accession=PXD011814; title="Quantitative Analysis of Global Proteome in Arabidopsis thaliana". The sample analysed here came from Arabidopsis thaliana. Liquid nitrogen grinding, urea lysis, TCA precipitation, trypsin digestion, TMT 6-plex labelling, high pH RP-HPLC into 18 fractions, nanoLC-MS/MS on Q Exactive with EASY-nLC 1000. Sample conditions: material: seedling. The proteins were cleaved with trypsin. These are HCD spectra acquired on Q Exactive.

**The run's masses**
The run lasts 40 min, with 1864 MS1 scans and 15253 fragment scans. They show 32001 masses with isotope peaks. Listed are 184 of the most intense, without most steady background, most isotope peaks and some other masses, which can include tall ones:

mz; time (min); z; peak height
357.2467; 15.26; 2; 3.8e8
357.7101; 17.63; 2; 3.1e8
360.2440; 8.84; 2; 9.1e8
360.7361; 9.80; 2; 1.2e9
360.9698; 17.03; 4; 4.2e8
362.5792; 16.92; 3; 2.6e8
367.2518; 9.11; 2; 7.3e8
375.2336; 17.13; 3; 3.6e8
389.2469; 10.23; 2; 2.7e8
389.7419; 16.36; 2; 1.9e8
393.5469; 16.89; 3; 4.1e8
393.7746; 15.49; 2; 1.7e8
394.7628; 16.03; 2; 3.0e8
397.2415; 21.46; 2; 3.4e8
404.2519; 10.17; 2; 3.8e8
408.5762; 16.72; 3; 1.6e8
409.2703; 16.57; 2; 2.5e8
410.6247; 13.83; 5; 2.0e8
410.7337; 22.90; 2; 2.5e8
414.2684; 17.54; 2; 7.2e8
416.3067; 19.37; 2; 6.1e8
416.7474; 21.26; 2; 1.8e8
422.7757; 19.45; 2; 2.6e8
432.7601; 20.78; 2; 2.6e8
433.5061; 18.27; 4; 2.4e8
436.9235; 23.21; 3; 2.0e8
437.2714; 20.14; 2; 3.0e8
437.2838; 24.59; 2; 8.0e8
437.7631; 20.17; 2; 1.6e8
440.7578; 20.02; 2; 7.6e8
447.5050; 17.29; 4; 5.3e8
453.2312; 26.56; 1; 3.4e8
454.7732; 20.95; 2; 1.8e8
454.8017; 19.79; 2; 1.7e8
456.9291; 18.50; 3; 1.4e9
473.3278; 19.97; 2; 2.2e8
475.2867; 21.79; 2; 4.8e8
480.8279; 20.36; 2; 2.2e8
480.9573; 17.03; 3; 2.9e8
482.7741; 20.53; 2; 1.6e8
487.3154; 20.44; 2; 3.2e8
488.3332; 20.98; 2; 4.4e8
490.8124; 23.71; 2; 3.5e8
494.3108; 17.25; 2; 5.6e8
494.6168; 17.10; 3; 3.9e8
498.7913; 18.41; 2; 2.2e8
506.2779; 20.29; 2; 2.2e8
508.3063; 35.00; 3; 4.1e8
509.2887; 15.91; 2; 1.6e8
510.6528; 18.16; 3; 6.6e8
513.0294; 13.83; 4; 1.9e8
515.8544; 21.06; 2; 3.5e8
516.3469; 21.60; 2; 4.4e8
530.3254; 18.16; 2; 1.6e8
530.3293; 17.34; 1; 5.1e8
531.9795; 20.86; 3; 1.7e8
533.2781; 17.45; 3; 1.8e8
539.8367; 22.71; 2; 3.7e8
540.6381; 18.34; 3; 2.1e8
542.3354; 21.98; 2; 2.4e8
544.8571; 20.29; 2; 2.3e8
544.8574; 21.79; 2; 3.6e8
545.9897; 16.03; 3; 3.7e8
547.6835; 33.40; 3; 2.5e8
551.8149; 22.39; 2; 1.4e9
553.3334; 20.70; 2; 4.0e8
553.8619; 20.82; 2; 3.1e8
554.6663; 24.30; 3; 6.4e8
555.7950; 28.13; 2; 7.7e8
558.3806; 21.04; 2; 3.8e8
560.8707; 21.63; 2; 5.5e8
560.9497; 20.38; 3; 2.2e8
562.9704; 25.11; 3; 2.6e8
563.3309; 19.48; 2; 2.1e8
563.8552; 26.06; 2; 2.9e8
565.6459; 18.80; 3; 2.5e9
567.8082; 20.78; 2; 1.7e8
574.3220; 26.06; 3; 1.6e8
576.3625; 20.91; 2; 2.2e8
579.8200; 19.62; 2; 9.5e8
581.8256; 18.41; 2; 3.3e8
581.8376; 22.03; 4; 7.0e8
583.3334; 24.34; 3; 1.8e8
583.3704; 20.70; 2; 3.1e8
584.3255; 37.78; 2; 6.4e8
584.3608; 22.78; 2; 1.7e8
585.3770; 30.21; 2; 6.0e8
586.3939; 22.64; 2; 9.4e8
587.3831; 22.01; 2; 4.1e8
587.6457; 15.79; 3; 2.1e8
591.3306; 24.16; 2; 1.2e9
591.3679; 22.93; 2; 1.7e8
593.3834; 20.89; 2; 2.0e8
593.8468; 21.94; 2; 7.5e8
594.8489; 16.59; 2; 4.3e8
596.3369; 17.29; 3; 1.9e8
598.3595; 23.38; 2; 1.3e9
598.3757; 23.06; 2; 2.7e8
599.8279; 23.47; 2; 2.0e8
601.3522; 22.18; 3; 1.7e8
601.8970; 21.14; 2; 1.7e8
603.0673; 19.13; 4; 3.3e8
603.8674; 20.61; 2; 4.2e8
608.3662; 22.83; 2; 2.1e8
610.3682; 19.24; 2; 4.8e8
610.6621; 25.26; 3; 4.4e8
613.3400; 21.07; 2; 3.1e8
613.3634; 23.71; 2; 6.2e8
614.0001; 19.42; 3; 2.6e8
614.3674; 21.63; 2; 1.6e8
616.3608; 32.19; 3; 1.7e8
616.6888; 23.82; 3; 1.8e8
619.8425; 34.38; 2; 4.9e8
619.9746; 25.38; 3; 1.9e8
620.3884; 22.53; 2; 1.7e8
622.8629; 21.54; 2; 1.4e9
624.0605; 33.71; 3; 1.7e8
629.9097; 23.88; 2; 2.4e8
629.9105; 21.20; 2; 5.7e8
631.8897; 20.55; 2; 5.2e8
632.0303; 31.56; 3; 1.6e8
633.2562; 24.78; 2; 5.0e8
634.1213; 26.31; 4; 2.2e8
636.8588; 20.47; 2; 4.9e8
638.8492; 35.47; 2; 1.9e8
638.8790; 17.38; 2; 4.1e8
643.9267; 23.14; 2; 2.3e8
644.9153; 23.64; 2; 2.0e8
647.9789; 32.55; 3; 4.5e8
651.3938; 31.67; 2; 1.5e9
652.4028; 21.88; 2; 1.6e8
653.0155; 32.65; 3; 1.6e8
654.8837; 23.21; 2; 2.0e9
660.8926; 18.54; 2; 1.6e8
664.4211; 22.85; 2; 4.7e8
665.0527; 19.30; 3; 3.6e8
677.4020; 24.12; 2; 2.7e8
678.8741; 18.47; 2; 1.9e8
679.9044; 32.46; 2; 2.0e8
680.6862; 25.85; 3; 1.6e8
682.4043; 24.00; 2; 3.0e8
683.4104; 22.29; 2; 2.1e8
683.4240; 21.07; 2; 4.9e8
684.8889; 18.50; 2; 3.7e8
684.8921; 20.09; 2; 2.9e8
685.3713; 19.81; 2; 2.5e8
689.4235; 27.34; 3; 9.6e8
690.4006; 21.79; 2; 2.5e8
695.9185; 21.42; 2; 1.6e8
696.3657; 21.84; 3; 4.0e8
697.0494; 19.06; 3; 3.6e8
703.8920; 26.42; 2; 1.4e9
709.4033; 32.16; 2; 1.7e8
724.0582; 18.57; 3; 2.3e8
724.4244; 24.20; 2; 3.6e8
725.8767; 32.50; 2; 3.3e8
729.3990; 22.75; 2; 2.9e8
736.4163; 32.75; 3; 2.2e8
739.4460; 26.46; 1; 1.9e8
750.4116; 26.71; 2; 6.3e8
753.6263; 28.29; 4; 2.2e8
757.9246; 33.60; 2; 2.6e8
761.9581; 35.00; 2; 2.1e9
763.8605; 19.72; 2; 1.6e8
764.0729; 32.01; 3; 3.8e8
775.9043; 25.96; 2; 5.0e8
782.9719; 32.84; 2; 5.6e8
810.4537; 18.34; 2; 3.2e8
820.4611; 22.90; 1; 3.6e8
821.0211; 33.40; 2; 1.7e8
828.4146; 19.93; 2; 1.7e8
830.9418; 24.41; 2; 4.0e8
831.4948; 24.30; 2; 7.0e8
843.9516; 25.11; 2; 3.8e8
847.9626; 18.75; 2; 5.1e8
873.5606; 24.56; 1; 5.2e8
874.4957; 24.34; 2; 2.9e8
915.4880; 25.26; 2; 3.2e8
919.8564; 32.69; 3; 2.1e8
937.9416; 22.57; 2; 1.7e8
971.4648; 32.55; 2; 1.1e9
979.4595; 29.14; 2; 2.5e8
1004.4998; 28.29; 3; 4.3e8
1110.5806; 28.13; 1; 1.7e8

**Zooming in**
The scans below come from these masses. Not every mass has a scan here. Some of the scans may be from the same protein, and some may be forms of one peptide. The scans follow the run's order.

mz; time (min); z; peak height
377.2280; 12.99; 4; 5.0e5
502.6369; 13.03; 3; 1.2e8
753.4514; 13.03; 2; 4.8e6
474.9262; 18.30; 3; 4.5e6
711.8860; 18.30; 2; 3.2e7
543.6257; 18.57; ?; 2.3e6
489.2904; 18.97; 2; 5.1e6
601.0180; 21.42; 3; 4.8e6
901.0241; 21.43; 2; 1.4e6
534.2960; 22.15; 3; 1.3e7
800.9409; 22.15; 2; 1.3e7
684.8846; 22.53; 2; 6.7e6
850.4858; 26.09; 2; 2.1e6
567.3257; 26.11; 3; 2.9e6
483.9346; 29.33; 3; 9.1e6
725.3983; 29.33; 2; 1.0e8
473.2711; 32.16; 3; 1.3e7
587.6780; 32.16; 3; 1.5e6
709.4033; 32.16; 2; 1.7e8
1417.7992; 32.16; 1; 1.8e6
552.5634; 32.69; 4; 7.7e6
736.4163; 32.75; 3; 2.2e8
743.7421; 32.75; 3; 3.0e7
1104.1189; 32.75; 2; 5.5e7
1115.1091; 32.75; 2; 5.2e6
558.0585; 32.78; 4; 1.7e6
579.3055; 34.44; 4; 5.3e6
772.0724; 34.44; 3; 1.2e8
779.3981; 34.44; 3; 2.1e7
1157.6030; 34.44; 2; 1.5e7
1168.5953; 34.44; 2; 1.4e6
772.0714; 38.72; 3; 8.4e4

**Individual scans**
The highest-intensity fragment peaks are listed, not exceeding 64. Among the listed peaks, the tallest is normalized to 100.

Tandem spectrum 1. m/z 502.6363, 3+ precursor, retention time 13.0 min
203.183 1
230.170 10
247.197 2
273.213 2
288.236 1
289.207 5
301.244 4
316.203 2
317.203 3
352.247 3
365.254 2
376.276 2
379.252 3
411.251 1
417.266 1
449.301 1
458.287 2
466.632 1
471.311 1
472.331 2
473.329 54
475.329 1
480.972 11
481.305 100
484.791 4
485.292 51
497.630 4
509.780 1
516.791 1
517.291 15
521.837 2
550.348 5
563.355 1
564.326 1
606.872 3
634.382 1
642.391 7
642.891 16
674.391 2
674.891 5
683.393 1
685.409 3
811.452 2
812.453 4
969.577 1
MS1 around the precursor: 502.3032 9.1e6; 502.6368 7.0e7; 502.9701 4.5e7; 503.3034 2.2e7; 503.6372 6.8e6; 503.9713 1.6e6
Possible sequences:
- [+229.1629]-SM[+15.9949]K[+229.1629]PDPK[+229.1629]	secure
Protein: 2-Cys peroxiredoxin BAS1, chloroplastic (BAS1, Q96291) (or a close relative)
Peak identities:
m/z 376.276: y1
m/z 473.329: y2
m/z 685.409: y4
m/z 521.837: y5^2
m/z 317.203: b1
m/z 411.251: b3^2
m/z 517.291: b5^2
m/z 969.577: b5-CH4SO
m/z 289.207: a1
m/z 481.305: precursor-CH4SO^3
m/z 230.170: whole tag

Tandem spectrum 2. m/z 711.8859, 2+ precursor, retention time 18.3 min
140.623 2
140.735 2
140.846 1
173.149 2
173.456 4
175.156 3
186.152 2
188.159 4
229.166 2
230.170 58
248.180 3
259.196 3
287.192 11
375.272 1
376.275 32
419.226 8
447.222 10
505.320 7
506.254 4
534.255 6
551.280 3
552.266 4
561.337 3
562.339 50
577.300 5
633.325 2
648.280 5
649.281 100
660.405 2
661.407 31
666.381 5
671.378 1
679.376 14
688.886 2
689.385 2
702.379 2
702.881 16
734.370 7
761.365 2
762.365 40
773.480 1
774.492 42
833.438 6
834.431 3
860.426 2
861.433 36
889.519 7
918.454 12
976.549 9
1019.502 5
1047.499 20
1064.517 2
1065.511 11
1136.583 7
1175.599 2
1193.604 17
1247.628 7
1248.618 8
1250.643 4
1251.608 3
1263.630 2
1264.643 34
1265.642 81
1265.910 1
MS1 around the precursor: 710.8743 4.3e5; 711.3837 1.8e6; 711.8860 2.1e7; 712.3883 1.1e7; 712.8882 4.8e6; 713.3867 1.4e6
Possible sequences:
- [+229.1629]-GC[+57.0215]SDIVGEK[+229.1629]	secure
Protein: Serine carboxypeptidase-like 26 (SCPL26, Q9ZQQ0)
Peak identities:
m/z 376.275: y1
m/z 505.320: y2
m/z 562.339: y3
m/z 661.407: y4
m/z 774.492: y5
m/z 889.519: y6
m/z 976.549: y7
m/z 1136.583: y8
m/z 287.192: b1
m/z 447.222: b2
m/z 534.255: b3
m/z 649.281: b4
m/z 762.365: b5
m/z 861.433: b6
m/z 918.454: b7
m/z 1047.499: b8
m/z 259.196: a1
m/z 419.226: a2
m/z 506.254: a3
m/z 734.370: a5
m/z 833.438: a6
m/z 1019.502: a8
m/z 702.881: precursor-H2O^2
m/z 230.170: whole tag

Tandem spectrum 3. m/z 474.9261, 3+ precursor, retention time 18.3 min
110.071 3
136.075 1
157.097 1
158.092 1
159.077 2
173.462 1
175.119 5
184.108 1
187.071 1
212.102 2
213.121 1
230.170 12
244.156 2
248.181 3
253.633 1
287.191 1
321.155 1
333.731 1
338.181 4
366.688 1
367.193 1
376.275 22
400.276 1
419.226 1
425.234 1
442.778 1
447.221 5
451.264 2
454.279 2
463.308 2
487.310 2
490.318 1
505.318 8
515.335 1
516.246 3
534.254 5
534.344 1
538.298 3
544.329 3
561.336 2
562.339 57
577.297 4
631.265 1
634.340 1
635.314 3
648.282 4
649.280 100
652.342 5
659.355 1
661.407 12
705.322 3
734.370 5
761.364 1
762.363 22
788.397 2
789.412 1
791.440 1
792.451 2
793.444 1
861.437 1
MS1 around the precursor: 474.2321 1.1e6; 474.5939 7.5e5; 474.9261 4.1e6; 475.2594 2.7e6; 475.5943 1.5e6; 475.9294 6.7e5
Same neutral mass as scan 2, in a different charge state and at about the same time. Recurring here: that scan's b3, b4, b5, b6, y1, y2, y3 and y4.
Possible sequences:
- [+229.1629]-GC[+57.0215]SDIVGEK[+229.1629]	secure
Protein: Serine carboxypeptidase-like 26 (SCPL26, Q9ZQQ0)
Peak identities:
m/z 376.275: y1
m/z 505.318: y2
m/z 562.339: y3
m/z 661.407: y4
m/z 287.191: b1
m/z 447.221: b2
m/z 534.254: b3
m/z 649.280: b4
m/z 762.363: b5
m/z 861.437: b6
m/z 487.310: y2-H2O
m/z 244.156: y2-H2O^2
m/z 544.329: y3-H2O
m/z 516.246: b3-H2O
m/z 631.265: b4-H2O
m/z 419.226: a2
m/z 734.370: a5
m/z 157.097: internal-VG
m/z 159.077: internal-GE-CO
m/z 187.071: internal-GE
m/z 230.170: whole tag

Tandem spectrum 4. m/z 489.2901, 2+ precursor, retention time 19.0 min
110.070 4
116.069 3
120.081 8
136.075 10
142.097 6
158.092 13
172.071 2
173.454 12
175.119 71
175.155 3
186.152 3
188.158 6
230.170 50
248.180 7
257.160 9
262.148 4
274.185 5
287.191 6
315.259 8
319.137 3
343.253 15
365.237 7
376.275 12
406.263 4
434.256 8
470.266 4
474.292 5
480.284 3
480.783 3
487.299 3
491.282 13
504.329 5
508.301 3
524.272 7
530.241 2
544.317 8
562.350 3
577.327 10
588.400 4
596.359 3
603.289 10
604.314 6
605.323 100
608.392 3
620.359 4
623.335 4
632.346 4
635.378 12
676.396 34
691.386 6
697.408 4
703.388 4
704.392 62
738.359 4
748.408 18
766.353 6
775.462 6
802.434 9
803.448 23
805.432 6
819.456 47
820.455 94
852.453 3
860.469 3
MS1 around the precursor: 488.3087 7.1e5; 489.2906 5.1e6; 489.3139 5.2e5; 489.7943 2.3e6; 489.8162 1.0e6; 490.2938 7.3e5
Possible sequences:
- [+229.1629]-GFGNVVR	secure
Protein: Ribonuclease TUDOR 1 (TSN1, Q8VZG7)
Peak identities:
m/z 175.119: y1
m/z 274.185: y2
m/z 487.299: y4
m/z 544.317: y5
m/z 691.386: y6
m/z 287.191: b1
m/z 434.256: b2
m/z 491.282: b3
m/z 605.323: b4
m/z 704.392: b5
m/z 803.448: b6
m/z 158.092: y1-NH3
m/z 257.160: y2-NH3
m/z 470.266: y4-NH3
m/z 406.263: a2
m/z 577.327: a4
m/z 676.396: a5
m/z 775.462: a6
m/z 480.284: precursor-H2O^2
m/z 480.783: precursor-NH3^2
m/z 172.071: internal-GN
m/z 319.137: internal-FGN
m/z 120.081: immonium F
m/z 230.170: whole tag

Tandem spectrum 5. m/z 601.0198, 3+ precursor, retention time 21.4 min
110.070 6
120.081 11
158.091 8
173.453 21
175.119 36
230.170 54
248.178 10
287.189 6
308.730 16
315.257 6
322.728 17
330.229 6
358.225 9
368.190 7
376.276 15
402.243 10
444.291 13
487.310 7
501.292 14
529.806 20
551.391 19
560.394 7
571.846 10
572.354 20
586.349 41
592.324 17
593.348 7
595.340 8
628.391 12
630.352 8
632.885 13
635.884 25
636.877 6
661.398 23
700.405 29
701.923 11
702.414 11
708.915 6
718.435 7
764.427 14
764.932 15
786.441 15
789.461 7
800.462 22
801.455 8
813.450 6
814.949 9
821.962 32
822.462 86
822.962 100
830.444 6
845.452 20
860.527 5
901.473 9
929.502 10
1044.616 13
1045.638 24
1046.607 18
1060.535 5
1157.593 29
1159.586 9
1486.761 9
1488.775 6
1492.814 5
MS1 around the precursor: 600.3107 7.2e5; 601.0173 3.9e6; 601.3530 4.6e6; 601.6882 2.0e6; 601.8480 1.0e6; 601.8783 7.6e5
Possible sequences:
- [+229.1629]-GK[+229.1629]PMEGIVEQVR	secure
Protein: Ribonuclease TUDOR 1 (TSN1, Q8VZG7) (or a close relative)
Peak identities:
m/z 175.119: y1
m/z 402.243: y3
m/z 630.352: y5
m/z 800.462: y7
m/z 929.502: y8
m/z 1060.535: y9
m/z 1157.593: y10
m/z 287.189: b1
m/z 322.728: b2^2
m/z 501.292: b5^2
m/z 529.806: b6^2
m/z 586.349: b7^2
m/z 635.884: b8^2
m/z 700.405: b9^2
m/z 764.427: b10^2
m/z 158.091: y1-NH3
m/z 595.340: precursor-NH3^3
m/z 230.170: whole tag
m/z 764.932: b10^2 M+1

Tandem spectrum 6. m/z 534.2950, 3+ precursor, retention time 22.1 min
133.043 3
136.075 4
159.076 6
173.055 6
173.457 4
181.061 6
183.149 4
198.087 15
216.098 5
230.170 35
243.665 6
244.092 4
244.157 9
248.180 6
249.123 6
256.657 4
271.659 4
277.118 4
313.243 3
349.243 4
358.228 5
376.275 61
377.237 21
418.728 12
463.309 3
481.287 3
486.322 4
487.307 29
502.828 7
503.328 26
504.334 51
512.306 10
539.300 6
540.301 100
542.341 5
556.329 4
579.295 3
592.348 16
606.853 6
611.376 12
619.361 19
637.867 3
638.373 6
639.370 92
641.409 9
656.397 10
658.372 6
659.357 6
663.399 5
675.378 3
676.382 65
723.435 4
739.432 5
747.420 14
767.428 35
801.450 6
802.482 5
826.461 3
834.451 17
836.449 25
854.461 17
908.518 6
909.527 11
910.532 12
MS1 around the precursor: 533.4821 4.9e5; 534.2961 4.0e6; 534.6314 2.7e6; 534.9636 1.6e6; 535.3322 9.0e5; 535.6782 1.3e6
Possible sequences:
- [+229.1629]-FYVQSAGDQK[+229.1629]	secure
Protein: Ribonuclease TUDOR 1 (TSN1, Q8VZG7)
Peak identities:
m/z 376.275: y1
m/z 504.334: y2
m/z 619.361: y3
m/z 676.382: y4
m/z 747.420: y5
m/z 834.451: y6
m/z 377.237: b1
m/z 540.301: b2
m/z 639.370: b3
m/z 767.428: b4
m/z 854.461: b5
m/z 486.322: y2-H2O
m/z 487.307: y2-NH3
m/z 244.157: y2-NH3^2
m/z 658.372: y4-H2O
m/z 659.357: y4-NH3
m/z 836.449: b5-H2O
m/z 349.243: a1
m/z 512.306: a2
m/z 611.376: a3
m/z 739.432: a4
m/z 826.461: a5
m/z 159.076: internal-SA
m/z 173.055: internal-GD
m/z 198.087: internal-QS-H2O
m/z 216.098: internal-QS
m/z 244.092: internal-DQ
m/z 136.075: immonium Y
m/z 230.170: whole tag

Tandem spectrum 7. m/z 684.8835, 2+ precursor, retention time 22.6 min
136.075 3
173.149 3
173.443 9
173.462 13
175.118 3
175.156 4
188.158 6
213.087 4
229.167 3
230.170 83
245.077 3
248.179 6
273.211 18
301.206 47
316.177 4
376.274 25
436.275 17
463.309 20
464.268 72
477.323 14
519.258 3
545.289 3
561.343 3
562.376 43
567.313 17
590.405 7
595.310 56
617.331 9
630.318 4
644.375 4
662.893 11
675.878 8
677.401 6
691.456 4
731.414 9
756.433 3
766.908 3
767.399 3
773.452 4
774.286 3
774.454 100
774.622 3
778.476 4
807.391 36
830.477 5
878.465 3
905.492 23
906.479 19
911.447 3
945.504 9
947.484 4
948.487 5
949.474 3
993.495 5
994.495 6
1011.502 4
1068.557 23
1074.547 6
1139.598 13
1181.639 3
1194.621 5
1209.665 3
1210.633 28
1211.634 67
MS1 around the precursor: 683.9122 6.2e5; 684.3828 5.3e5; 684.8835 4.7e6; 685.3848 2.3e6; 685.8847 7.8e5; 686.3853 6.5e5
Possible sequences:
- [+229.1629]-AYMPDVSK[+229.1629]	secure
Protein: Rubredoxin-like domain-containing protein (At5g51010, A0A178UGM8)
Peak identities:
m/z 376.274: y1
m/z 463.309: y2
m/z 562.376: y3
m/z 677.401: y4
m/z 774.454: y5
m/z 905.492: y6
m/z 1068.557: y7
m/z 301.206: b1
m/z 464.268: b2
m/z 595.310: b3
m/z 807.391: b5
m/z 993.495: b7
m/z 273.211: a1
m/z 436.275: a2
m/z 567.313: a3
m/z 675.878: precursor-H2O^2
m/z 213.087: internal-PD
m/z 136.075: immonium Y
m/z 230.170: whole tag
m/z 994.495: b7 M+1

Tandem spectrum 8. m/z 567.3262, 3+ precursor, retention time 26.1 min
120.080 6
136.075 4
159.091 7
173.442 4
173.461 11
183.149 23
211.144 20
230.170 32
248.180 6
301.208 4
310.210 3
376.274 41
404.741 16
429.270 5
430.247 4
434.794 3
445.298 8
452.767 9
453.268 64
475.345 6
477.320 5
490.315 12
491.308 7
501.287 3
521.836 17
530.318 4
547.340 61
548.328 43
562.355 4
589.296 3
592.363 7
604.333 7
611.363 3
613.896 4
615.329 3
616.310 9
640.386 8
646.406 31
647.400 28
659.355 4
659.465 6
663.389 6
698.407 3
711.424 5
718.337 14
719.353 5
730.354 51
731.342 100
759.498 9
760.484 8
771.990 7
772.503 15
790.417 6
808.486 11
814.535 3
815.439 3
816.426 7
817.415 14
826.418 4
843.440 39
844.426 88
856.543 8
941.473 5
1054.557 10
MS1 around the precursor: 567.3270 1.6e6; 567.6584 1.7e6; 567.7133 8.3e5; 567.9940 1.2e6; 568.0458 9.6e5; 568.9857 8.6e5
Possible sequences:
- [+229.1629]-AQ[+0.9840]ADDLPLVGNK[+229.1629]	secure
Protein: 2-Cys peroxiredoxin BAS1, chloroplastic (BAS1, Q96291) (or a close relative)
Peak identities:
m/z 376.274: y1
m/z 490.315: y2
m/z 547.340: y3
m/z 646.406: y4
m/z 759.498: y5
m/z 856.543: y6
m/z 301.208: b1
m/z 430.247: b2
m/z 501.287: b3
m/z 616.310: b4
m/z 731.342: b5
m/z 844.426: b6
m/z 941.473: b7
m/z 1054.557: b8
m/z 530.318: y3-NH3
m/z 826.418: b6-H2O
m/z 816.426: a6
m/z 183.149: internal-LP-CO
m/z 211.144: internal-LP
m/z 310.210: internal-PLV
m/z 230.170: whole tag

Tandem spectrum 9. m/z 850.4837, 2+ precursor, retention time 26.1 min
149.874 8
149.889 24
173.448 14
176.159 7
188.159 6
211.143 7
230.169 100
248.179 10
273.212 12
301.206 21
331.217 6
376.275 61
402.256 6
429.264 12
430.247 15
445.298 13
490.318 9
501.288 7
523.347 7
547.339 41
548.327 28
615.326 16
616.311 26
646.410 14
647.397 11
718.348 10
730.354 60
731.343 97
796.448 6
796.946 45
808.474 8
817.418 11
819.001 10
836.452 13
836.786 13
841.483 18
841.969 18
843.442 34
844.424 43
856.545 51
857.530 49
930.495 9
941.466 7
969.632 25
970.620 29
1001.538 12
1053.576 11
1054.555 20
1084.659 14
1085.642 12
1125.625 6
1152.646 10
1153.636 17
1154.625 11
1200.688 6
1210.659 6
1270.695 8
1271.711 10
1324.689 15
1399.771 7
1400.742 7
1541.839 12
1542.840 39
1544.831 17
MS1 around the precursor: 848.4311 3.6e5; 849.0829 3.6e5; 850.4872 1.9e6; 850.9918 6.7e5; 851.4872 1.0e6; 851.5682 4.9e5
Same neutral mass as scan 8, at another charge and at about the same time. The peaks in common include scan 8's b6, b7, b8, y1, y2, y3, y4 and y6.
Possible sequences:
- [+229.1629]-AQ[+0.9840]ADDLPLVGNK[+229.1629]	probable
Protein: 2-Cys peroxiredoxin BAS1, chloroplastic (BAS1, Q96291) (or a close relative)
Peak identities:
m/z 376.275: y1
m/z 490.318: y2
m/z 547.339: y3
m/z 646.410: y4
m/z 856.545: y6
m/z 969.632: y7
m/z 1084.659: y8
m/z 1399.771: y11
m/z 301.206: b1
m/z 430.247: b2
m/z 501.288: b3
m/z 616.311: b4
m/z 731.343: b5
m/z 844.424: b6
m/z 941.466: b7
m/z 1054.555: b8
m/z 1153.636: b9
m/z 1210.659: b10
m/z 1324.689: b11
m/z 273.212: a1
m/z 402.256: a2
m/z 841.483: precursor-H2O^2
m/z 841.969: precursor-NH3^2
m/z 211.143: internal-LP
m/z 230.169: whole tag

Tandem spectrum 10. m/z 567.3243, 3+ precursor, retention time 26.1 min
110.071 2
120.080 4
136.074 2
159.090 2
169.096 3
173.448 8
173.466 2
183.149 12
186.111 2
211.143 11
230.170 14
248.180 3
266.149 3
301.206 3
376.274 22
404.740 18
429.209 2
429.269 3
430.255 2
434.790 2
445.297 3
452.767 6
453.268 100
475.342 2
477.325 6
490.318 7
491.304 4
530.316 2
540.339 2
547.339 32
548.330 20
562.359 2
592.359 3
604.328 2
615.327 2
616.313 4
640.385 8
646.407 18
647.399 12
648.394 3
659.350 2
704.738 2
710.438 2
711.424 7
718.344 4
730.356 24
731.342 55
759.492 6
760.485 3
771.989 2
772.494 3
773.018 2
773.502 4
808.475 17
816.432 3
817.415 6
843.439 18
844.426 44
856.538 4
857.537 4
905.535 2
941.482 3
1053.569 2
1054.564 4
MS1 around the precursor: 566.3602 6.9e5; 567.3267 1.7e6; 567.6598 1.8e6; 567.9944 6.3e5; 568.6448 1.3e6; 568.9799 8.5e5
Same neutral mass as scan 9, at another charge and at about the same time. Shared peaks include scan 9's b6, b7, b8, y1, y2, y3, y4 and y6.
Possible sequences:
- [+229.1629]-AQ[+0.9840]ADDLPLVGNK[+229.1629]	probable
Protein: 2-Cys peroxiredoxin BAS1, chloroplastic (BAS1, Q96291) (or a close relative)
Peak identities:
m/z 376.274: y1
m/z 490.318: y2
m/z 547.339: y3
m/z 646.407: y4
m/z 759.492: y5
m/z 856.538: y6
m/z 301.206: b1
m/z 430.255: b2
m/z 616.313: b4
m/z 731.342: b5
m/z 844.426: b6
m/z 941.482: b7
m/z 1054.564: b8
m/z 530.316: y3-NH3
m/z 816.432: a6
m/z 230.170: whole tag
m/z 857.537: y6 M+1

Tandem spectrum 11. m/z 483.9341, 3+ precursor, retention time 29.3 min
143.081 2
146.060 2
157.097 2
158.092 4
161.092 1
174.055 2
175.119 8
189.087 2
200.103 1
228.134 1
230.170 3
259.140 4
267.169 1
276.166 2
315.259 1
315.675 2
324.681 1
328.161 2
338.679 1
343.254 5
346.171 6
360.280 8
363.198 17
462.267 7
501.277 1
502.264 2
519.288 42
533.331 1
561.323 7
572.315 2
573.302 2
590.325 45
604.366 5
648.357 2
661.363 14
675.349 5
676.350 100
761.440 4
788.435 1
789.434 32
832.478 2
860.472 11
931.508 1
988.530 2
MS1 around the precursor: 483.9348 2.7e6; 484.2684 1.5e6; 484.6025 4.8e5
Possible sequences:
- [+229.1629]-LW[+31.9898]DLAAGVSTR	probable
Protein: Small ribosomal subunit protein RACK1z (RACK1A, O24456)
Peak identities:
m/z 175.119: y1
m/z 276.166: y2
m/z 363.198: y3
m/z 462.267: y4
m/z 519.288: y5
m/z 590.325: y6
m/z 661.363: y7
m/z 343.254: b1
m/z 561.323: b2
m/z 676.350: b3
m/z 789.434: b4
m/z 860.472: b5
m/z 931.508: b6
m/z 988.530: b7
m/z 158.092: y1-NH3
m/z 259.140: y2-NH3
m/z 346.171: y3-NH3
m/z 501.277: y5-H2O
m/z 502.264: y5-NH3
m/z 572.315: y6-H2O
m/z 573.302: y6-NH3
m/z 315.259: a1
m/z 533.331: a2
m/z 648.357: a3
m/z 761.440: a4
m/z 832.478: a5
m/z 143.081: internal-AA
m/z 157.097: internal-GV
m/z 161.092: internal-ST-CO
m/z 189.087: internal-ST
m/z 200.103: internal-AAG
m/z 228.134: internal-AGV
m/z 230.170: whole tag

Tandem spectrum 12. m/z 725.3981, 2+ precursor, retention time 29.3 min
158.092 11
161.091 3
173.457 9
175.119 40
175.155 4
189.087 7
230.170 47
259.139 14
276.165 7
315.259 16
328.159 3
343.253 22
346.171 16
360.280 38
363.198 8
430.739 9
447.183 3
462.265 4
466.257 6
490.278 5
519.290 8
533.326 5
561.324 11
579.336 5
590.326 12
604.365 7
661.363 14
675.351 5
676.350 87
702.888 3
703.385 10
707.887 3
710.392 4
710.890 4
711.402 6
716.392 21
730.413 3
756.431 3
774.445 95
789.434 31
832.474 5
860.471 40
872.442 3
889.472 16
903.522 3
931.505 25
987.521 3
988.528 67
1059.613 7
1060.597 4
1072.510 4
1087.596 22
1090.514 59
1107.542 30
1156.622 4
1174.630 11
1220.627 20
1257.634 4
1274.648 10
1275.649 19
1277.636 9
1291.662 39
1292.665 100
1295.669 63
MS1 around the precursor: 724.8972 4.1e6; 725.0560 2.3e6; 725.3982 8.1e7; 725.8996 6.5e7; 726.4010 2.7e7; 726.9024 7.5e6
Same neutral mass as scan 11, in a different charge state and at about the same time. The peaks in common include scan 11's b7, y1, y2, y3, y4, y5, y6 and y7.
Possible sequences:
- [+229.1629]-LW[+31.9898]DLAAGVSTR	probable
Protein: Small ribosomal subunit protein RACK1z (RACK1A, O24456)
Peak identities:
m/z 175.119: y1
m/z 276.165: y2
m/z 363.198: y3
m/z 462.265: y4
m/z 519.290: y5
m/z 590.326: y6
m/z 661.363: y7
m/z 774.445: y8
m/z 889.472: y9
m/z 1107.542: y10
m/z 343.253: b1
m/z 561.324: b2
m/z 676.350: b3
m/z 789.434: b4
m/z 860.471: b5
m/z 931.505: b6
m/z 988.528: b7
m/z 1087.596: b8
m/z 1174.630: b9
m/z 158.092: y1-NH3
m/z 259.139: y2-NH3
m/z 346.171: y3-NH3
m/z 756.431: y8-H2O
m/z 872.442: y9-NH3
m/z 1090.514: y10-NH3
m/z 1156.622: b9-H2O
m/z 315.259: a1
m/z 533.326: a2
m/z 832.474: a5
m/z 716.392: precursor-H2O^2
m/z 161.091: internal-ST-CO
m/z 189.087: internal-ST
m/z 447.183: internal-W[+31.9898]DL
m/z 230.170: whole tag

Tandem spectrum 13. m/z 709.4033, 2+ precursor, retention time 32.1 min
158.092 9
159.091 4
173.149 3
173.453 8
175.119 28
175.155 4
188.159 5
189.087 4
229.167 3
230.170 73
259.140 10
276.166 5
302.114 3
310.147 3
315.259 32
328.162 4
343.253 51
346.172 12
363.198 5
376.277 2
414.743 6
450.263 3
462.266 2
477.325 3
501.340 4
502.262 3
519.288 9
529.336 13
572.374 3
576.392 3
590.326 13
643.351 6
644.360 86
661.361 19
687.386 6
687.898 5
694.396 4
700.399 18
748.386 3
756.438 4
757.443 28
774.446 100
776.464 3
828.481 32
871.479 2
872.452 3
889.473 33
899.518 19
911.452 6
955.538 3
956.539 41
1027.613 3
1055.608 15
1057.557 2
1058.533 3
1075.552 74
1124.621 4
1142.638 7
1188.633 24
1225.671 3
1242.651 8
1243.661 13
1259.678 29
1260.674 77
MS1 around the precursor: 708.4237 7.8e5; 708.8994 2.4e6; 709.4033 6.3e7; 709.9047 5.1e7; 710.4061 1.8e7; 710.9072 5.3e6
Against scan 11, this peptide measures about 31.99 Da lighter. The peaks in common include scan 11's b1, y1, y2, y3, y4, y5, y6 and y7. Shifted by that mass: that scan's b2 to 529.336, b3 to 644.360, b4 to 757.443, b5 to 828.481, b6 to 899.518.
Possible sequences:
- [+229.1629]-LWDLAAGVSTR	secure
Protein: Small ribosomal subunit protein RACK1z (RACK1A, O24456)
Peak identities:
m/z 175.119: y1
m/z 276.166: y2
m/z 363.198: y3
m/z 462.266: y4
m/z 519.288: y5
m/z 590.326: y6
m/z 661.361: y7
m/z 774.446: y8
m/z 889.473: y9
m/z 1075.552: y10
m/z 343.253: b1
m/z 529.336: b2
m/z 644.360: b3
m/z 757.443: b4
m/z 828.481: b5
m/z 899.518: b6
m/z 956.539: b7
m/z 1055.608: b8
m/z 1142.638: b9
m/z 158.092: y1-NH3
m/z 259.140: y2-NH3
m/z 346.172: y3-NH3
m/z 502.262: y5-NH3
m/z 643.351: y7-H2O
m/z 756.438: y8-H2O
m/z 872.452: y9-NH3
m/z 1058.533: y10-NH3
m/z 1124.621: b9-H2O
m/z 1225.671: b10-H2O
m/z 315.259: a1
m/z 501.340: a2
m/z 1027.613: a8
m/z 700.399: precursor-H2O^2
m/z 189.087: internal-ST
m/z 302.114: internal-WD
m/z 159.091: immonium W
m/z 230.170: whole tag

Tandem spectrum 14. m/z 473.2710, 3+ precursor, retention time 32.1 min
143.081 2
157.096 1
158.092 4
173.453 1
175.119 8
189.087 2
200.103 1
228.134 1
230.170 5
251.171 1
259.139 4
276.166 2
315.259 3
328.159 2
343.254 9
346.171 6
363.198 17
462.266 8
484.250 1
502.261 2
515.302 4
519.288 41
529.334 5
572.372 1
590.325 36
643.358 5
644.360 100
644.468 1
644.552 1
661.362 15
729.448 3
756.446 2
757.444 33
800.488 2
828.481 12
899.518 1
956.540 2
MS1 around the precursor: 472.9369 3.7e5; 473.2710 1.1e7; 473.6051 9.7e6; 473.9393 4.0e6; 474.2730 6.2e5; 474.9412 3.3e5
Same neutral mass as scan 13, in a different charge state and at about the same time. The peaks in common include scan 13's b7, y1, y2, y3, y4, y5, y6 and y7.
Possible sequences:
- [+229.1629]-LWDLAAGVSTR	secure
Protein: Small ribosomal subunit protein RACK1z (RACK1A, O24456)
Peak identities:
m/z 175.119: y1
m/z 276.166: y2
m/z 363.198: y3
m/z 462.266: y4
m/z 519.288: y5
m/z 590.325: y6
m/z 661.362: y7
m/z 343.254: b1
m/z 529.334: b2
m/z 644.360: b3
m/z 757.444: b4
m/z 828.481: b5
m/z 899.518: b6
m/z 956.540: b7
m/z 158.092: y1-NH3
m/z 259.139: y2-NH3
m/z 346.171: y3-NH3
m/z 502.261: y5-NH3
m/z 643.358: y7-H2O
m/z 315.259: a1
m/z 729.448: a4
m/z 800.488: a5
m/z 143.081: internal-AA
m/z 157.096: internal-GV
m/z 189.087: internal-ST
m/z 200.103: internal-AAG
m/z 228.134: internal-AGV
m/z 230.170: whole tag

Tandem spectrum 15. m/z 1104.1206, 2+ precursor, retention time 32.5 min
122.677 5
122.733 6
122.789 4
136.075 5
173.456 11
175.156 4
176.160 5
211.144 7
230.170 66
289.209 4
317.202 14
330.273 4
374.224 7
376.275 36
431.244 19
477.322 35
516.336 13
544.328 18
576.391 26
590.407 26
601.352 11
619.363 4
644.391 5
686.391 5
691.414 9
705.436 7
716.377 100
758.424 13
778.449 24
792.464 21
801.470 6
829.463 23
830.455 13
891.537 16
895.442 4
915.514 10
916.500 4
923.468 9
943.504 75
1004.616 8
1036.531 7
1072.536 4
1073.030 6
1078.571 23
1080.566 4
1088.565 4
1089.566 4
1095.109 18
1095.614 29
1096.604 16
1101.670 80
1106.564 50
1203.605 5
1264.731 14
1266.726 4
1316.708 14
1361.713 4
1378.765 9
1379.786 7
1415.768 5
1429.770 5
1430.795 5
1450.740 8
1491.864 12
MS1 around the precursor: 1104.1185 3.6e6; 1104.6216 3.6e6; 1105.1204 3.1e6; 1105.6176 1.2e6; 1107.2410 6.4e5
Possible sequences:
- [+229.1629]-SGGLGDLNYPLVSDITK[+229.1629]	favoured
- [+229.1629]-SGGLGDLNYPLISDVTK[+229.1629]	outside chance
The fragments do not clearly separate these candidates.
Peak identities for the first candidate:
m/z 376.275: y1
m/z 477.322: y2
m/z 590.407: y3
m/z 705.436: y4
m/z 792.464: y5
m/z 891.537: y6
m/z 1004.616: y7
m/z 1101.670: y8
m/z 1264.731: y9
m/z 1378.765: y10
m/z 1491.864: y11
m/z 317.202: b1
m/z 374.224: b2
m/z 431.244: b3
m/z 544.328: b4
m/z 601.352: b5
m/z 716.377: b6
m/z 829.463: b7
m/z 943.504: b8
m/z 1106.564: b9
m/z 1316.708: b11
m/z 1415.768: b12
m/z 1088.565: b9-H2O
m/z 289.209: a1
m/z 516.336: a4
m/z 801.470: a7
m/z 915.514: a8
m/z 1078.571: a9
m/z 1095.109: precursor-H2O^2
m/z 1095.614: precursor-NH3^2
m/z 211.144: internal-PL
m/z 136.075: immonium Y
m/z 230.170: whole tag
m/z 1089.566: b9-H2O M+1

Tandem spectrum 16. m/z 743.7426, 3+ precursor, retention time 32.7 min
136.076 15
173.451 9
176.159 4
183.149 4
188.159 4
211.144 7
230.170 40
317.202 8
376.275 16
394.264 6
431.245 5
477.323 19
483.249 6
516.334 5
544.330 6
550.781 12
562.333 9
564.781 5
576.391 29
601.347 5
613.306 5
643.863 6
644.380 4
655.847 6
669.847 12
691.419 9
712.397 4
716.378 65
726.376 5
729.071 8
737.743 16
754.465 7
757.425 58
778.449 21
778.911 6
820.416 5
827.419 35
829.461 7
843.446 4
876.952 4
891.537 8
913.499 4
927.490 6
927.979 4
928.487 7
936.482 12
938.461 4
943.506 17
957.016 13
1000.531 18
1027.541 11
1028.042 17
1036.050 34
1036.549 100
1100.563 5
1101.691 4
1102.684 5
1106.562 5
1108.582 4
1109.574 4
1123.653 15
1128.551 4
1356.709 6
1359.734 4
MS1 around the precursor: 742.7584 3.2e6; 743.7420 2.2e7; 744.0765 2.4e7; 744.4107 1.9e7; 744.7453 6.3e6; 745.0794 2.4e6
Possible sequences: unknown

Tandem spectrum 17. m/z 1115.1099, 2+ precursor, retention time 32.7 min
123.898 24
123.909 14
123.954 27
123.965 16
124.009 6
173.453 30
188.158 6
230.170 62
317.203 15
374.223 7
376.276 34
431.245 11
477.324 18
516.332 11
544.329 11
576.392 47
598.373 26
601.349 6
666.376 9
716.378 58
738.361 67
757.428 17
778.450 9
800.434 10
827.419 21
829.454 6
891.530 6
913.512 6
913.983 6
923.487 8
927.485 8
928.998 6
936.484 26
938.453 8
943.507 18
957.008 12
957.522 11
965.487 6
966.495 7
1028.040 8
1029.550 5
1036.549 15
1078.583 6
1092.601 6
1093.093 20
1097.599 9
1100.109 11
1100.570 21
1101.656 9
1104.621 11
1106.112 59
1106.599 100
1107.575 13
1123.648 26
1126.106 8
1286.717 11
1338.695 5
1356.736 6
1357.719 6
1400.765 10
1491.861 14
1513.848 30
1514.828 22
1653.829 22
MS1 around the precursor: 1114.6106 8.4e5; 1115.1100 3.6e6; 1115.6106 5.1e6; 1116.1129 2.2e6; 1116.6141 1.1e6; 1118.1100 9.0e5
Possible sequences:
- [+229.1629]-SGGLGDLNYPLISDVTK[+229.1629] and a sodium ion in place of a proton (+21.982 Da), position not fixed by the fragments	probable
Protein: 2-Cys peroxiredoxin BAS1, chloroplastic (BAS1, Q96291)
Peak identities:
m/z 376.276: y1
m/z 477.324: y2
m/z 576.392: y3
m/z 800.434: y5
m/z 913.512: y6
m/z 1123.648: y8
m/z 1286.717: y9
m/z 1400.765: y10
m/z 1513.848: y11
m/z 757.428: y11^2
m/z 957.008: y16^2
m/z 317.203: b1
m/z 374.223: b2
m/z 431.245: b3
m/z 544.329: b4
m/z 601.349: b5
m/z 716.378: b6
m/z 829.454: b7
m/z 943.507: b8
m/z 1653.829: b14
m/z 516.332: a4
m/z 1106.112: precursor-H2O^2
m/z 1106.599: precursor-NH3^2
m/z 230.170: whole tag

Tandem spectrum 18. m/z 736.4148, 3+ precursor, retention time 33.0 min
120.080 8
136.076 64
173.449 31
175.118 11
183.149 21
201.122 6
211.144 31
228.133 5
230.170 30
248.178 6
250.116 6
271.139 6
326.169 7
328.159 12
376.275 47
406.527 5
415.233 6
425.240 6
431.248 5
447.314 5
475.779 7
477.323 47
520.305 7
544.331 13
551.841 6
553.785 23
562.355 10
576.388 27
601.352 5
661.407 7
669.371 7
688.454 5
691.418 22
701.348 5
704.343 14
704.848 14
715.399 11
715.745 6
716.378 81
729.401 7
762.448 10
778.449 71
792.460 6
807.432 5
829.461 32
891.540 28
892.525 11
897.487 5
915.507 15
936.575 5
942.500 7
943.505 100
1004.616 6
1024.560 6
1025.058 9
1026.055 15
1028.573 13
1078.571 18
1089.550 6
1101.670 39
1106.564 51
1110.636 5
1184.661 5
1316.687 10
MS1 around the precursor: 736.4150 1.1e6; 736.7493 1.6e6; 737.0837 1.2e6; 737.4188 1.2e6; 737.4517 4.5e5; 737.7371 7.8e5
Against scan 17, the neutral mass is about 21.98 Da lighter. Recurring here: scan 17's b4, b5, b6, b7, b8, y1, y2 and y3. Shifted by that mass: scan 17's y5 to 778.449, y6 to 891.540, y8 to 1101.670.
Possible sequences:
- [+229.1629]-SGGLGDLNYPLISDVTK[+229.1629]	secure
Protein: 2-Cys peroxiredoxin BAS1, chloroplastic (BAS1, Q96291)
Peak identities:
m/z 376.275: y1
m/z 477.323: y2
m/z 576.388: y3
m/z 691.418: y4
m/z 778.449: y5
m/z 891.540: y6
m/z 1004.616: y7
m/z 1101.670: y8
m/z 431.248: b3
m/z 544.331: b4
m/z 601.352: b5
m/z 716.378: b6
m/z 829.461: b7
m/z 943.505: b8
m/z 1106.564: b9
m/z 1316.687: b11
m/z 1089.550: b9-NH3
m/z 915.507: a8
m/z 1078.571: a9
m/z 183.149: internal-PL-CO
m/z 201.122: internal-IS
m/z 211.144: internal-PL
m/z 228.133: internal-LN
m/z 136.076: immonium Y
m/z 230.170: whole tag

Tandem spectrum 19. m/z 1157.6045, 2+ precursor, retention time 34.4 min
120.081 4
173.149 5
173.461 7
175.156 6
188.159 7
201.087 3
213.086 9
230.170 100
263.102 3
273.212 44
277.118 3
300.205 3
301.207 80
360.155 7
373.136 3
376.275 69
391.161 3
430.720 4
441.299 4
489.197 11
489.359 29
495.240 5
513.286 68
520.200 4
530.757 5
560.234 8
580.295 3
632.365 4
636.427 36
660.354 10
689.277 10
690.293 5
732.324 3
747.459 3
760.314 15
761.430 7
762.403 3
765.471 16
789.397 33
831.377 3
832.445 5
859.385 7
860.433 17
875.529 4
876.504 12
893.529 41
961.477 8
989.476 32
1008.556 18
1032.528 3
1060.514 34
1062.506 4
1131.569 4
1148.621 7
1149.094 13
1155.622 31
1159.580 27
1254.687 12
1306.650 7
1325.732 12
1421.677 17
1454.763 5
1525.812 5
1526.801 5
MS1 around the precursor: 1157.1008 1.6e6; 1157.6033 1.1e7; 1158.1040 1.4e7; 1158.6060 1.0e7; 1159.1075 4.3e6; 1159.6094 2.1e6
Possible sequences:
- [+229.1629]-APDFEAEAVFDQEFIK[+229.1629]	secure
Protein: 2-Cys peroxiredoxin BAS1, chloroplastic (BAS1, Q96291) (or a close relative)
Peak identities:
m/z 376.275: y1
m/z 489.359: y2
m/z 636.427: y3
m/z 765.471: y4
m/z 893.529: y5
m/z 1008.556: y6
m/z 1155.622: y7
m/z 1254.687: y8
m/z 1325.732: y9
m/z 1454.763: y10
m/z 1525.812: y11
m/z 301.207: b1
m/z 513.286: b3
m/z 660.354: b4
m/z 789.397: b5
m/z 860.433: b6
m/z 989.476: b7
m/z 1060.514: b8
m/z 1159.580: b9
m/z 1306.650: b10
m/z 1421.677: b11
m/z 747.459: y4-H2O
m/z 876.504: y5-NH3
m/z 273.212: a1
m/z 832.445: a6
m/z 961.477: a7
m/z 1149.094: precursor-NH3^2
m/z 201.087: internal-EA
m/z 213.086: internal-PD
m/z 263.102: internal-DF
m/z 277.118: internal-FE
m/z 360.155: internal-PDF
m/z 373.136: internal-DQE
m/z 391.161: internal-FDQ
m/z 489.197: internal-PDFE
m/z 520.200: internal-FDQE
m/z 560.234: internal-PDFEA
m/z 689.277: internal-PDFEAE
m/z 120.081: immonium F
m/z 230.170: whole tag

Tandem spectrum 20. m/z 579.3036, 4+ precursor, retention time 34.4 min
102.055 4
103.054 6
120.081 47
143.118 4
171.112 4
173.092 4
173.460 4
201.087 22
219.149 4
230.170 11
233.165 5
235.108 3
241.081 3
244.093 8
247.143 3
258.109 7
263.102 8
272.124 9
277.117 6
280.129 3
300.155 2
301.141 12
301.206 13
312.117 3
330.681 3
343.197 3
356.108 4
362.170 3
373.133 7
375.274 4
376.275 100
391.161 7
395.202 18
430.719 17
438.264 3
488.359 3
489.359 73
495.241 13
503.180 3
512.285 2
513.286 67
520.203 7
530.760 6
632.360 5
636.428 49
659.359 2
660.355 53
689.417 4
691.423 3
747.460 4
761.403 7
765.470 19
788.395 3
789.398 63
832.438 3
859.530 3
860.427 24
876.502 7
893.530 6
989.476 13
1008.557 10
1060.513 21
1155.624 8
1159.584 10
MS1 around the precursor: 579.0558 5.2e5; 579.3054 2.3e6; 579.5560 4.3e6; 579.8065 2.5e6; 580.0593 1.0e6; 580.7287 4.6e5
The same neutral mass as scan 19, at another charge and at about the same time. Recurring here: scan 19's b9, y1, y2, y3, y4, y5, y6 and y7.
Possible sequences:
- [+229.1629]-APDFEAEAVFDQEFIK[+229.1629]	secure
Protein: 2-Cys peroxiredoxin BAS1, chloroplastic (BAS1, Q96291) (or a close relative)
Peak identities:
m/z 376.275: y1
m/z 489.359: y2
m/z 636.428: y3
m/z 765.470: y4
m/z 893.530: y5
m/z 1008.557: y6
m/z 1155.624: y7
m/z 301.206: b1
m/z 513.286: b3
m/z 660.355: b4
m/z 789.398: b5
m/z 860.427: b6
m/z 989.476: b7
m/z 1060.513: b8
m/z 1159.584: b9
m/z 747.460: y4-H2O
m/z 876.502: y5-NH3
m/z 438.264: y5-H2O^2
m/z 632.360: a4
m/z 761.403: a5
m/z 832.438: a6
m/z 143.118: internal-AV-CO
m/z 171.112: internal-AV
m/z 173.092: internal-EA-CO
m/z 201.087: internal-EA
m/z 219.149: internal-VF-CO
m/z 235.108: internal-DF-CO
m/z 244.093: internal-DQ
m/z 247.143: internal-VF
m/z 258.109: internal-QE
m/z 263.102: internal-DF
m/z 272.124: internal-AEA
m/z 277.117: internal-FE
m/z 300.155: internal-EAV
m/z 362.170: internal-VFD
m/z 373.133: internal-DQE
m/z 391.161: internal-FDQ
m/z 520.203: internal-FDQE
m/z 102.055: immonium E
m/z 120.081: immonium F
m/z 230.170: whole tag

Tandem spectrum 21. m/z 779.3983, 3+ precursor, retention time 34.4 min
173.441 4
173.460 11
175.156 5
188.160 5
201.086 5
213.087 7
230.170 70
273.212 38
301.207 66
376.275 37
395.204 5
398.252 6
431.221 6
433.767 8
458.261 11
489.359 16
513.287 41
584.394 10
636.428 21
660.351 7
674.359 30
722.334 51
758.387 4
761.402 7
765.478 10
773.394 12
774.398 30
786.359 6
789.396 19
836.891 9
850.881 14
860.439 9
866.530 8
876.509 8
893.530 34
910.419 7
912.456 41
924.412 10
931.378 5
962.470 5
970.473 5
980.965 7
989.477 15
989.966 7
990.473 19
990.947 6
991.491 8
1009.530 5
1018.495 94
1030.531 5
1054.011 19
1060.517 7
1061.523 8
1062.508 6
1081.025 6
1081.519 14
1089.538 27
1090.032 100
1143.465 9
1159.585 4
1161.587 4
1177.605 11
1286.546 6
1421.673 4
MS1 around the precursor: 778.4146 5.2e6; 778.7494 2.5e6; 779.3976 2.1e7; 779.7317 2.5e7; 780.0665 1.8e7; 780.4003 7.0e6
Compared with scan 19, the neutral mass is about 21.98 Da heavier. Recurring here: that scan's b7, b8, b9, y1, y2, y3, y4 and y5. Moved by the same mass: that scan's y6 to 1030.531, y7 to 1177.605.
Possible sequences:
- [+229.1629]-APDFEAEAVFDQEFIK[+229.1629], carrying a sodium ion in place of a proton (+21.982 Da) at an undetermined site	probable
Protein: 2-Cys peroxiredoxin BAS1, chloroplastic (BAS1, Q96291) (or a close relative)
Peak identities:
m/z 376.275: y1
m/z 489.359: y2
m/z 636.428: y3
m/z 765.478: y4
m/z 893.530: y5
m/z 1030.531: y6
m/z 1177.605: y7
m/z 674.359: y9^2
m/z 774.398: y11^2
m/z 912.456: y13^2
m/z 1018.495: y15^2
m/z 301.207: b1
m/z 513.287: b3
m/z 660.351: b4
m/z 789.396: b5
m/z 860.439: b6
m/z 989.477: b7
m/z 1060.517: b8
m/z 1159.585: b9
m/z 876.509: y5-NH3
m/z 273.212: a1
m/z 761.402: a5
m/z 773.394: precursor-H2O^3
m/z 201.086: internal-EA
m/z 213.087: internal-PD
m/z 230.170: whole tag
m/z 1061.523: b8 M+1

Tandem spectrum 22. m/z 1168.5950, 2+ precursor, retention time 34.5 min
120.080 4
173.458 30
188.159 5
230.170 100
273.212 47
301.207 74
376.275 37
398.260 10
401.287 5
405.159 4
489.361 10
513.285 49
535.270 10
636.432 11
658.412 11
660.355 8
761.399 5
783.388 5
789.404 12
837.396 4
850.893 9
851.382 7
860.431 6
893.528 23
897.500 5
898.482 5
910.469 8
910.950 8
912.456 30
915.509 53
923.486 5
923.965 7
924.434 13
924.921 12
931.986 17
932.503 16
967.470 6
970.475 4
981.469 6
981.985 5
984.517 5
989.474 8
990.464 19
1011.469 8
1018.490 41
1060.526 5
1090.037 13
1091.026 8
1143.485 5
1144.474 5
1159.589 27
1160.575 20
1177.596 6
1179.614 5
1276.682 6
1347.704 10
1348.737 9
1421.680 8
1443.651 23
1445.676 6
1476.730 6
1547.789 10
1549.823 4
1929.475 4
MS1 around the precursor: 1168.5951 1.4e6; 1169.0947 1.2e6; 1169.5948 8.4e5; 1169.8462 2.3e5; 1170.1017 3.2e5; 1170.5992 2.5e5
Same neutral mass as scan 21, in a different charge state and at about the same time. A modification may sit on another residue here, which would move the fragments between the two sites. Recurring here: scan 21's b8, b9, y1, y2, y3, y7, y13^2 and y15^2.
Possible sequences:
- [+229.1629]-APDFEAEAVFDQEFIK[+229.1629] with a sodium ion in place of a proton (+21.982 Da); the site is not settled	probable
Protein: 2-Cys peroxiredoxin BAS1, chloroplastic (BAS1, Q96291) (or a close relative)
Peak identities:
m/z 376.275: y1
m/z 489.361: y2
m/z 636.432: y3
m/z 915.509: y5
m/z 1177.596: y7
m/z 1276.682: y8
m/z 1347.704: y9
m/z 1476.730: y10
m/z 1547.789: y11
m/z 912.456: y13^2
m/z 1018.490: y15^2
m/z 301.207: b1
m/z 398.260: b2
m/z 513.285: b3
m/z 660.355: b4
m/z 789.404: b5
m/z 860.431: b6
m/z 989.474: b7
m/z 1060.526: b8
m/z 1159.589: b9
m/z 1421.680: b11
m/z 897.500: y5-H2O
m/z 898.482: y5-NH3
m/z 1160.575: y7-NH3
m/z 273.212: a1
m/z 761.399: a5
m/z 120.080: immonium F
m/z 230.170: whole tag

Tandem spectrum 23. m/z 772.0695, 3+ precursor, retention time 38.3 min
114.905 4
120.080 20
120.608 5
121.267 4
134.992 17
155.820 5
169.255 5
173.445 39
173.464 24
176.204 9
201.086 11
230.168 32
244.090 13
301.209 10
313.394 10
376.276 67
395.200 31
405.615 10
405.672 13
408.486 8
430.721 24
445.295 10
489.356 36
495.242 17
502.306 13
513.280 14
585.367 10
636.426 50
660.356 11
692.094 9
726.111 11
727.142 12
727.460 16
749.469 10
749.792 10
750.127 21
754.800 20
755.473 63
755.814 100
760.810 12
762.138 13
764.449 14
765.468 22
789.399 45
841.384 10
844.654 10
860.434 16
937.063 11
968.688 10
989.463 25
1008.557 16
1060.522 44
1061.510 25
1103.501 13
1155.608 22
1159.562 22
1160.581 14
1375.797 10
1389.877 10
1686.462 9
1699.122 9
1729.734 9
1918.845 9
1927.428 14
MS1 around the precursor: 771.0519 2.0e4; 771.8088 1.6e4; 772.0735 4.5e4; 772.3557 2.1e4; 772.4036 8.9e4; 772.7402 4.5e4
Same neutral mass as scan 20, in a different charge state, but 4 min later. Shared peaks include scan 20's b8, b9, y1, y2, y3, y4, y6 and y7.
Possible sequences:
- [+229.1629]-APDFEAEAVFDQEFIK[+229.1629]	secure
Protein: 2-Cys peroxiredoxin BAS1, chloroplastic (BAS1, Q96291) (or a close relative)
Peak identities:
m/z 376.276: y1
m/z 489.356: y2
m/z 636.426: y3
m/z 765.468: y4
m/z 1008.557: y6
m/z 1155.608: y7
m/z 301.209: b1
m/z 513.280: b3
m/z 660.356: b4
m/z 789.399: b5
m/z 860.434: b6
m/z 989.463: b7
m/z 1060.522: b8
m/z 1159.562: b9
m/z 120.080: immonium F
m/z 230.168: whole tag

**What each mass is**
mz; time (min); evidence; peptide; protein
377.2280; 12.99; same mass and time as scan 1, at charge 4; [+229.1629]-SM[+15.9949]K[+229.1629]PDPK[+229.1629]; BAS1 (or a close relative)
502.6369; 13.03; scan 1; [+229.1629]-SM[+15.9949]K[+229.1629]PDPK[+229.1629]; BAS1 (or a close relative)
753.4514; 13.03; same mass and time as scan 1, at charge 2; [+229.1629]-SM[+15.9949]K[+229.1629]PDPK[+229.1629]; BAS1 (or a close relative)
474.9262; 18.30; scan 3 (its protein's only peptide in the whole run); [+229.1629]-GC[+57.0215]SDIVGEK[+229.1629]; SCPL26 (rests on one peptide)
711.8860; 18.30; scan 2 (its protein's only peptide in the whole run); [+229.1629]-GC[+57.0215]SDIVGEK[+229.1629]; SCPL26 (rests on one peptide)
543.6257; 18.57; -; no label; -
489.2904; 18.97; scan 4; [+229.1629]-GFGNVVR; TSN1
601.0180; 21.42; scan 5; [+229.1629]-GK[+229.1629]PMEGIVEQVR; TSN1 (or a close relative)
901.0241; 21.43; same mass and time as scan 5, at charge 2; [+229.1629]-GK[+229.1629]PMEGIVEQVR; TSN1 (or a close relative)
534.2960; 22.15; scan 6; [+229.1629]-FYVQSAGDQK[+229.1629]; TSN1
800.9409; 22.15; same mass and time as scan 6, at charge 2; [+229.1629]-FYVQSAGDQK[+229.1629]; TSN1
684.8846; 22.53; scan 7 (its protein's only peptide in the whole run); [+229.1629]-AYMPDVSK[+229.1629]; Rubredoxin-like domain-containing protein (A0A178UGM8) (rests on one peptide)
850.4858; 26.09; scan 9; [+229.1629]-AQ[+0.9840]ADDLPLVGNK[+229.1629]; BAS1 (or a close relative)
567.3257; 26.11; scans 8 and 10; [+229.1629]-AQ[+0.9840]ADDLPLVGNK[+229.1629]; BAS1 (or a close relative)
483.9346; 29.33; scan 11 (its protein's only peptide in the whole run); [+229.1629]-LW[+31.9898]DLAAGVSTR; RACK1A (rests on one peptide)
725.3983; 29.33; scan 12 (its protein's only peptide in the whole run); [+229.1629]-LW[+31.9898]DLAAGVSTR; RACK1A (rests on one peptide)
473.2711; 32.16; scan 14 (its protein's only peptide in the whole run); [+229.1629]-LWDLAAGVSTR; RACK1A (rests on one peptide)
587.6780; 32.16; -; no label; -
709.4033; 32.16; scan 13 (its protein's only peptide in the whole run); [+229.1629]-LWDLAAGVSTR; RACK1A (rests on one peptide)
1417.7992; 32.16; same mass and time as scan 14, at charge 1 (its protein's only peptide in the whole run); [+229.1629]-LWDLAAGVSTR; RACK1A (rests on one peptide)
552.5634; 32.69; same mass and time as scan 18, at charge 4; [+229.1629]-SGGLGDLNYPLISDVTK[+229.1629]; BAS1
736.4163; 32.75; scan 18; [+229.1629]-SGGLGDLNYPLISDVTK[+229.1629]; BAS1
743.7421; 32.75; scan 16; no label; -
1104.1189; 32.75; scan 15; [+229.1629]-SGGLGDLNYPLVSDITK[+229.1629] (uncertain); -
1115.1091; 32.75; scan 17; [+229.1629]-SGGLGDLNYPLISDVTK[+229.1629] with a sodium ion in place of a proton (+21.982 Da); the site is not settled; BAS1
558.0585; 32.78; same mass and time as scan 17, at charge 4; [+229.1629]-SGGLGDLNYPLISDVTK[+229.1629], carrying a sodium ion in place of a proton (+21.982 Da) at an undetermined site; BAS1
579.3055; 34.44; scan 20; [+229.1629]-APDFEAEAVFDQEFIK[+229.1629]; BAS1 (or a close relative)
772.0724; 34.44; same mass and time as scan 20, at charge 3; [+229.1629]-APDFEAEAVFDQEFIK[+229.1629]; BAS1 (or a close relative)
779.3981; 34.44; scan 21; [+229.1629]-APDFEAEAVFDQEFIK[+229.1629], carrying a sodium ion in place of a proton (+21.982 Da) at an undetermined site; BAS1 (or a close relative)
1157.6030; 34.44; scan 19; [+229.1629]-APDFEAEAVFDQEFIK[+229.1629]; BAS1 (or a close relative)
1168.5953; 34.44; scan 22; [+229.1629]-APDFEAEAVFDQEFIK[+229.1629] + a sodium ion in place of a proton (+21.982 Da) (site open); BAS1 (or a close relative)
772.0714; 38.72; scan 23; [+229.1629]-APDFEAEAVFDQEFIK[+229.1629]; BAS1 (or a close relative)

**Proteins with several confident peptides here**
- Scans 1, 8, 9, 10, 17, 18, 19, 20, 21, 22 and 23: 4 peptides of 2-Cys peroxiredoxin BAS1, chloroplastic (BAS1, Q96291). These scans cover residues 67-94, 161-177 and 251-257 of its 266 residues. 3 of the peptides could also come from a close relative.
- Scans 4, 5 and 6: 3 peptides of Ribonuclease TUDOR 1 (TSN1, Q8VZG7). These scans cover residues 185-196, 520-526 and 750-759 of its 991 residues. 1 of the peptides could also come from a close relative.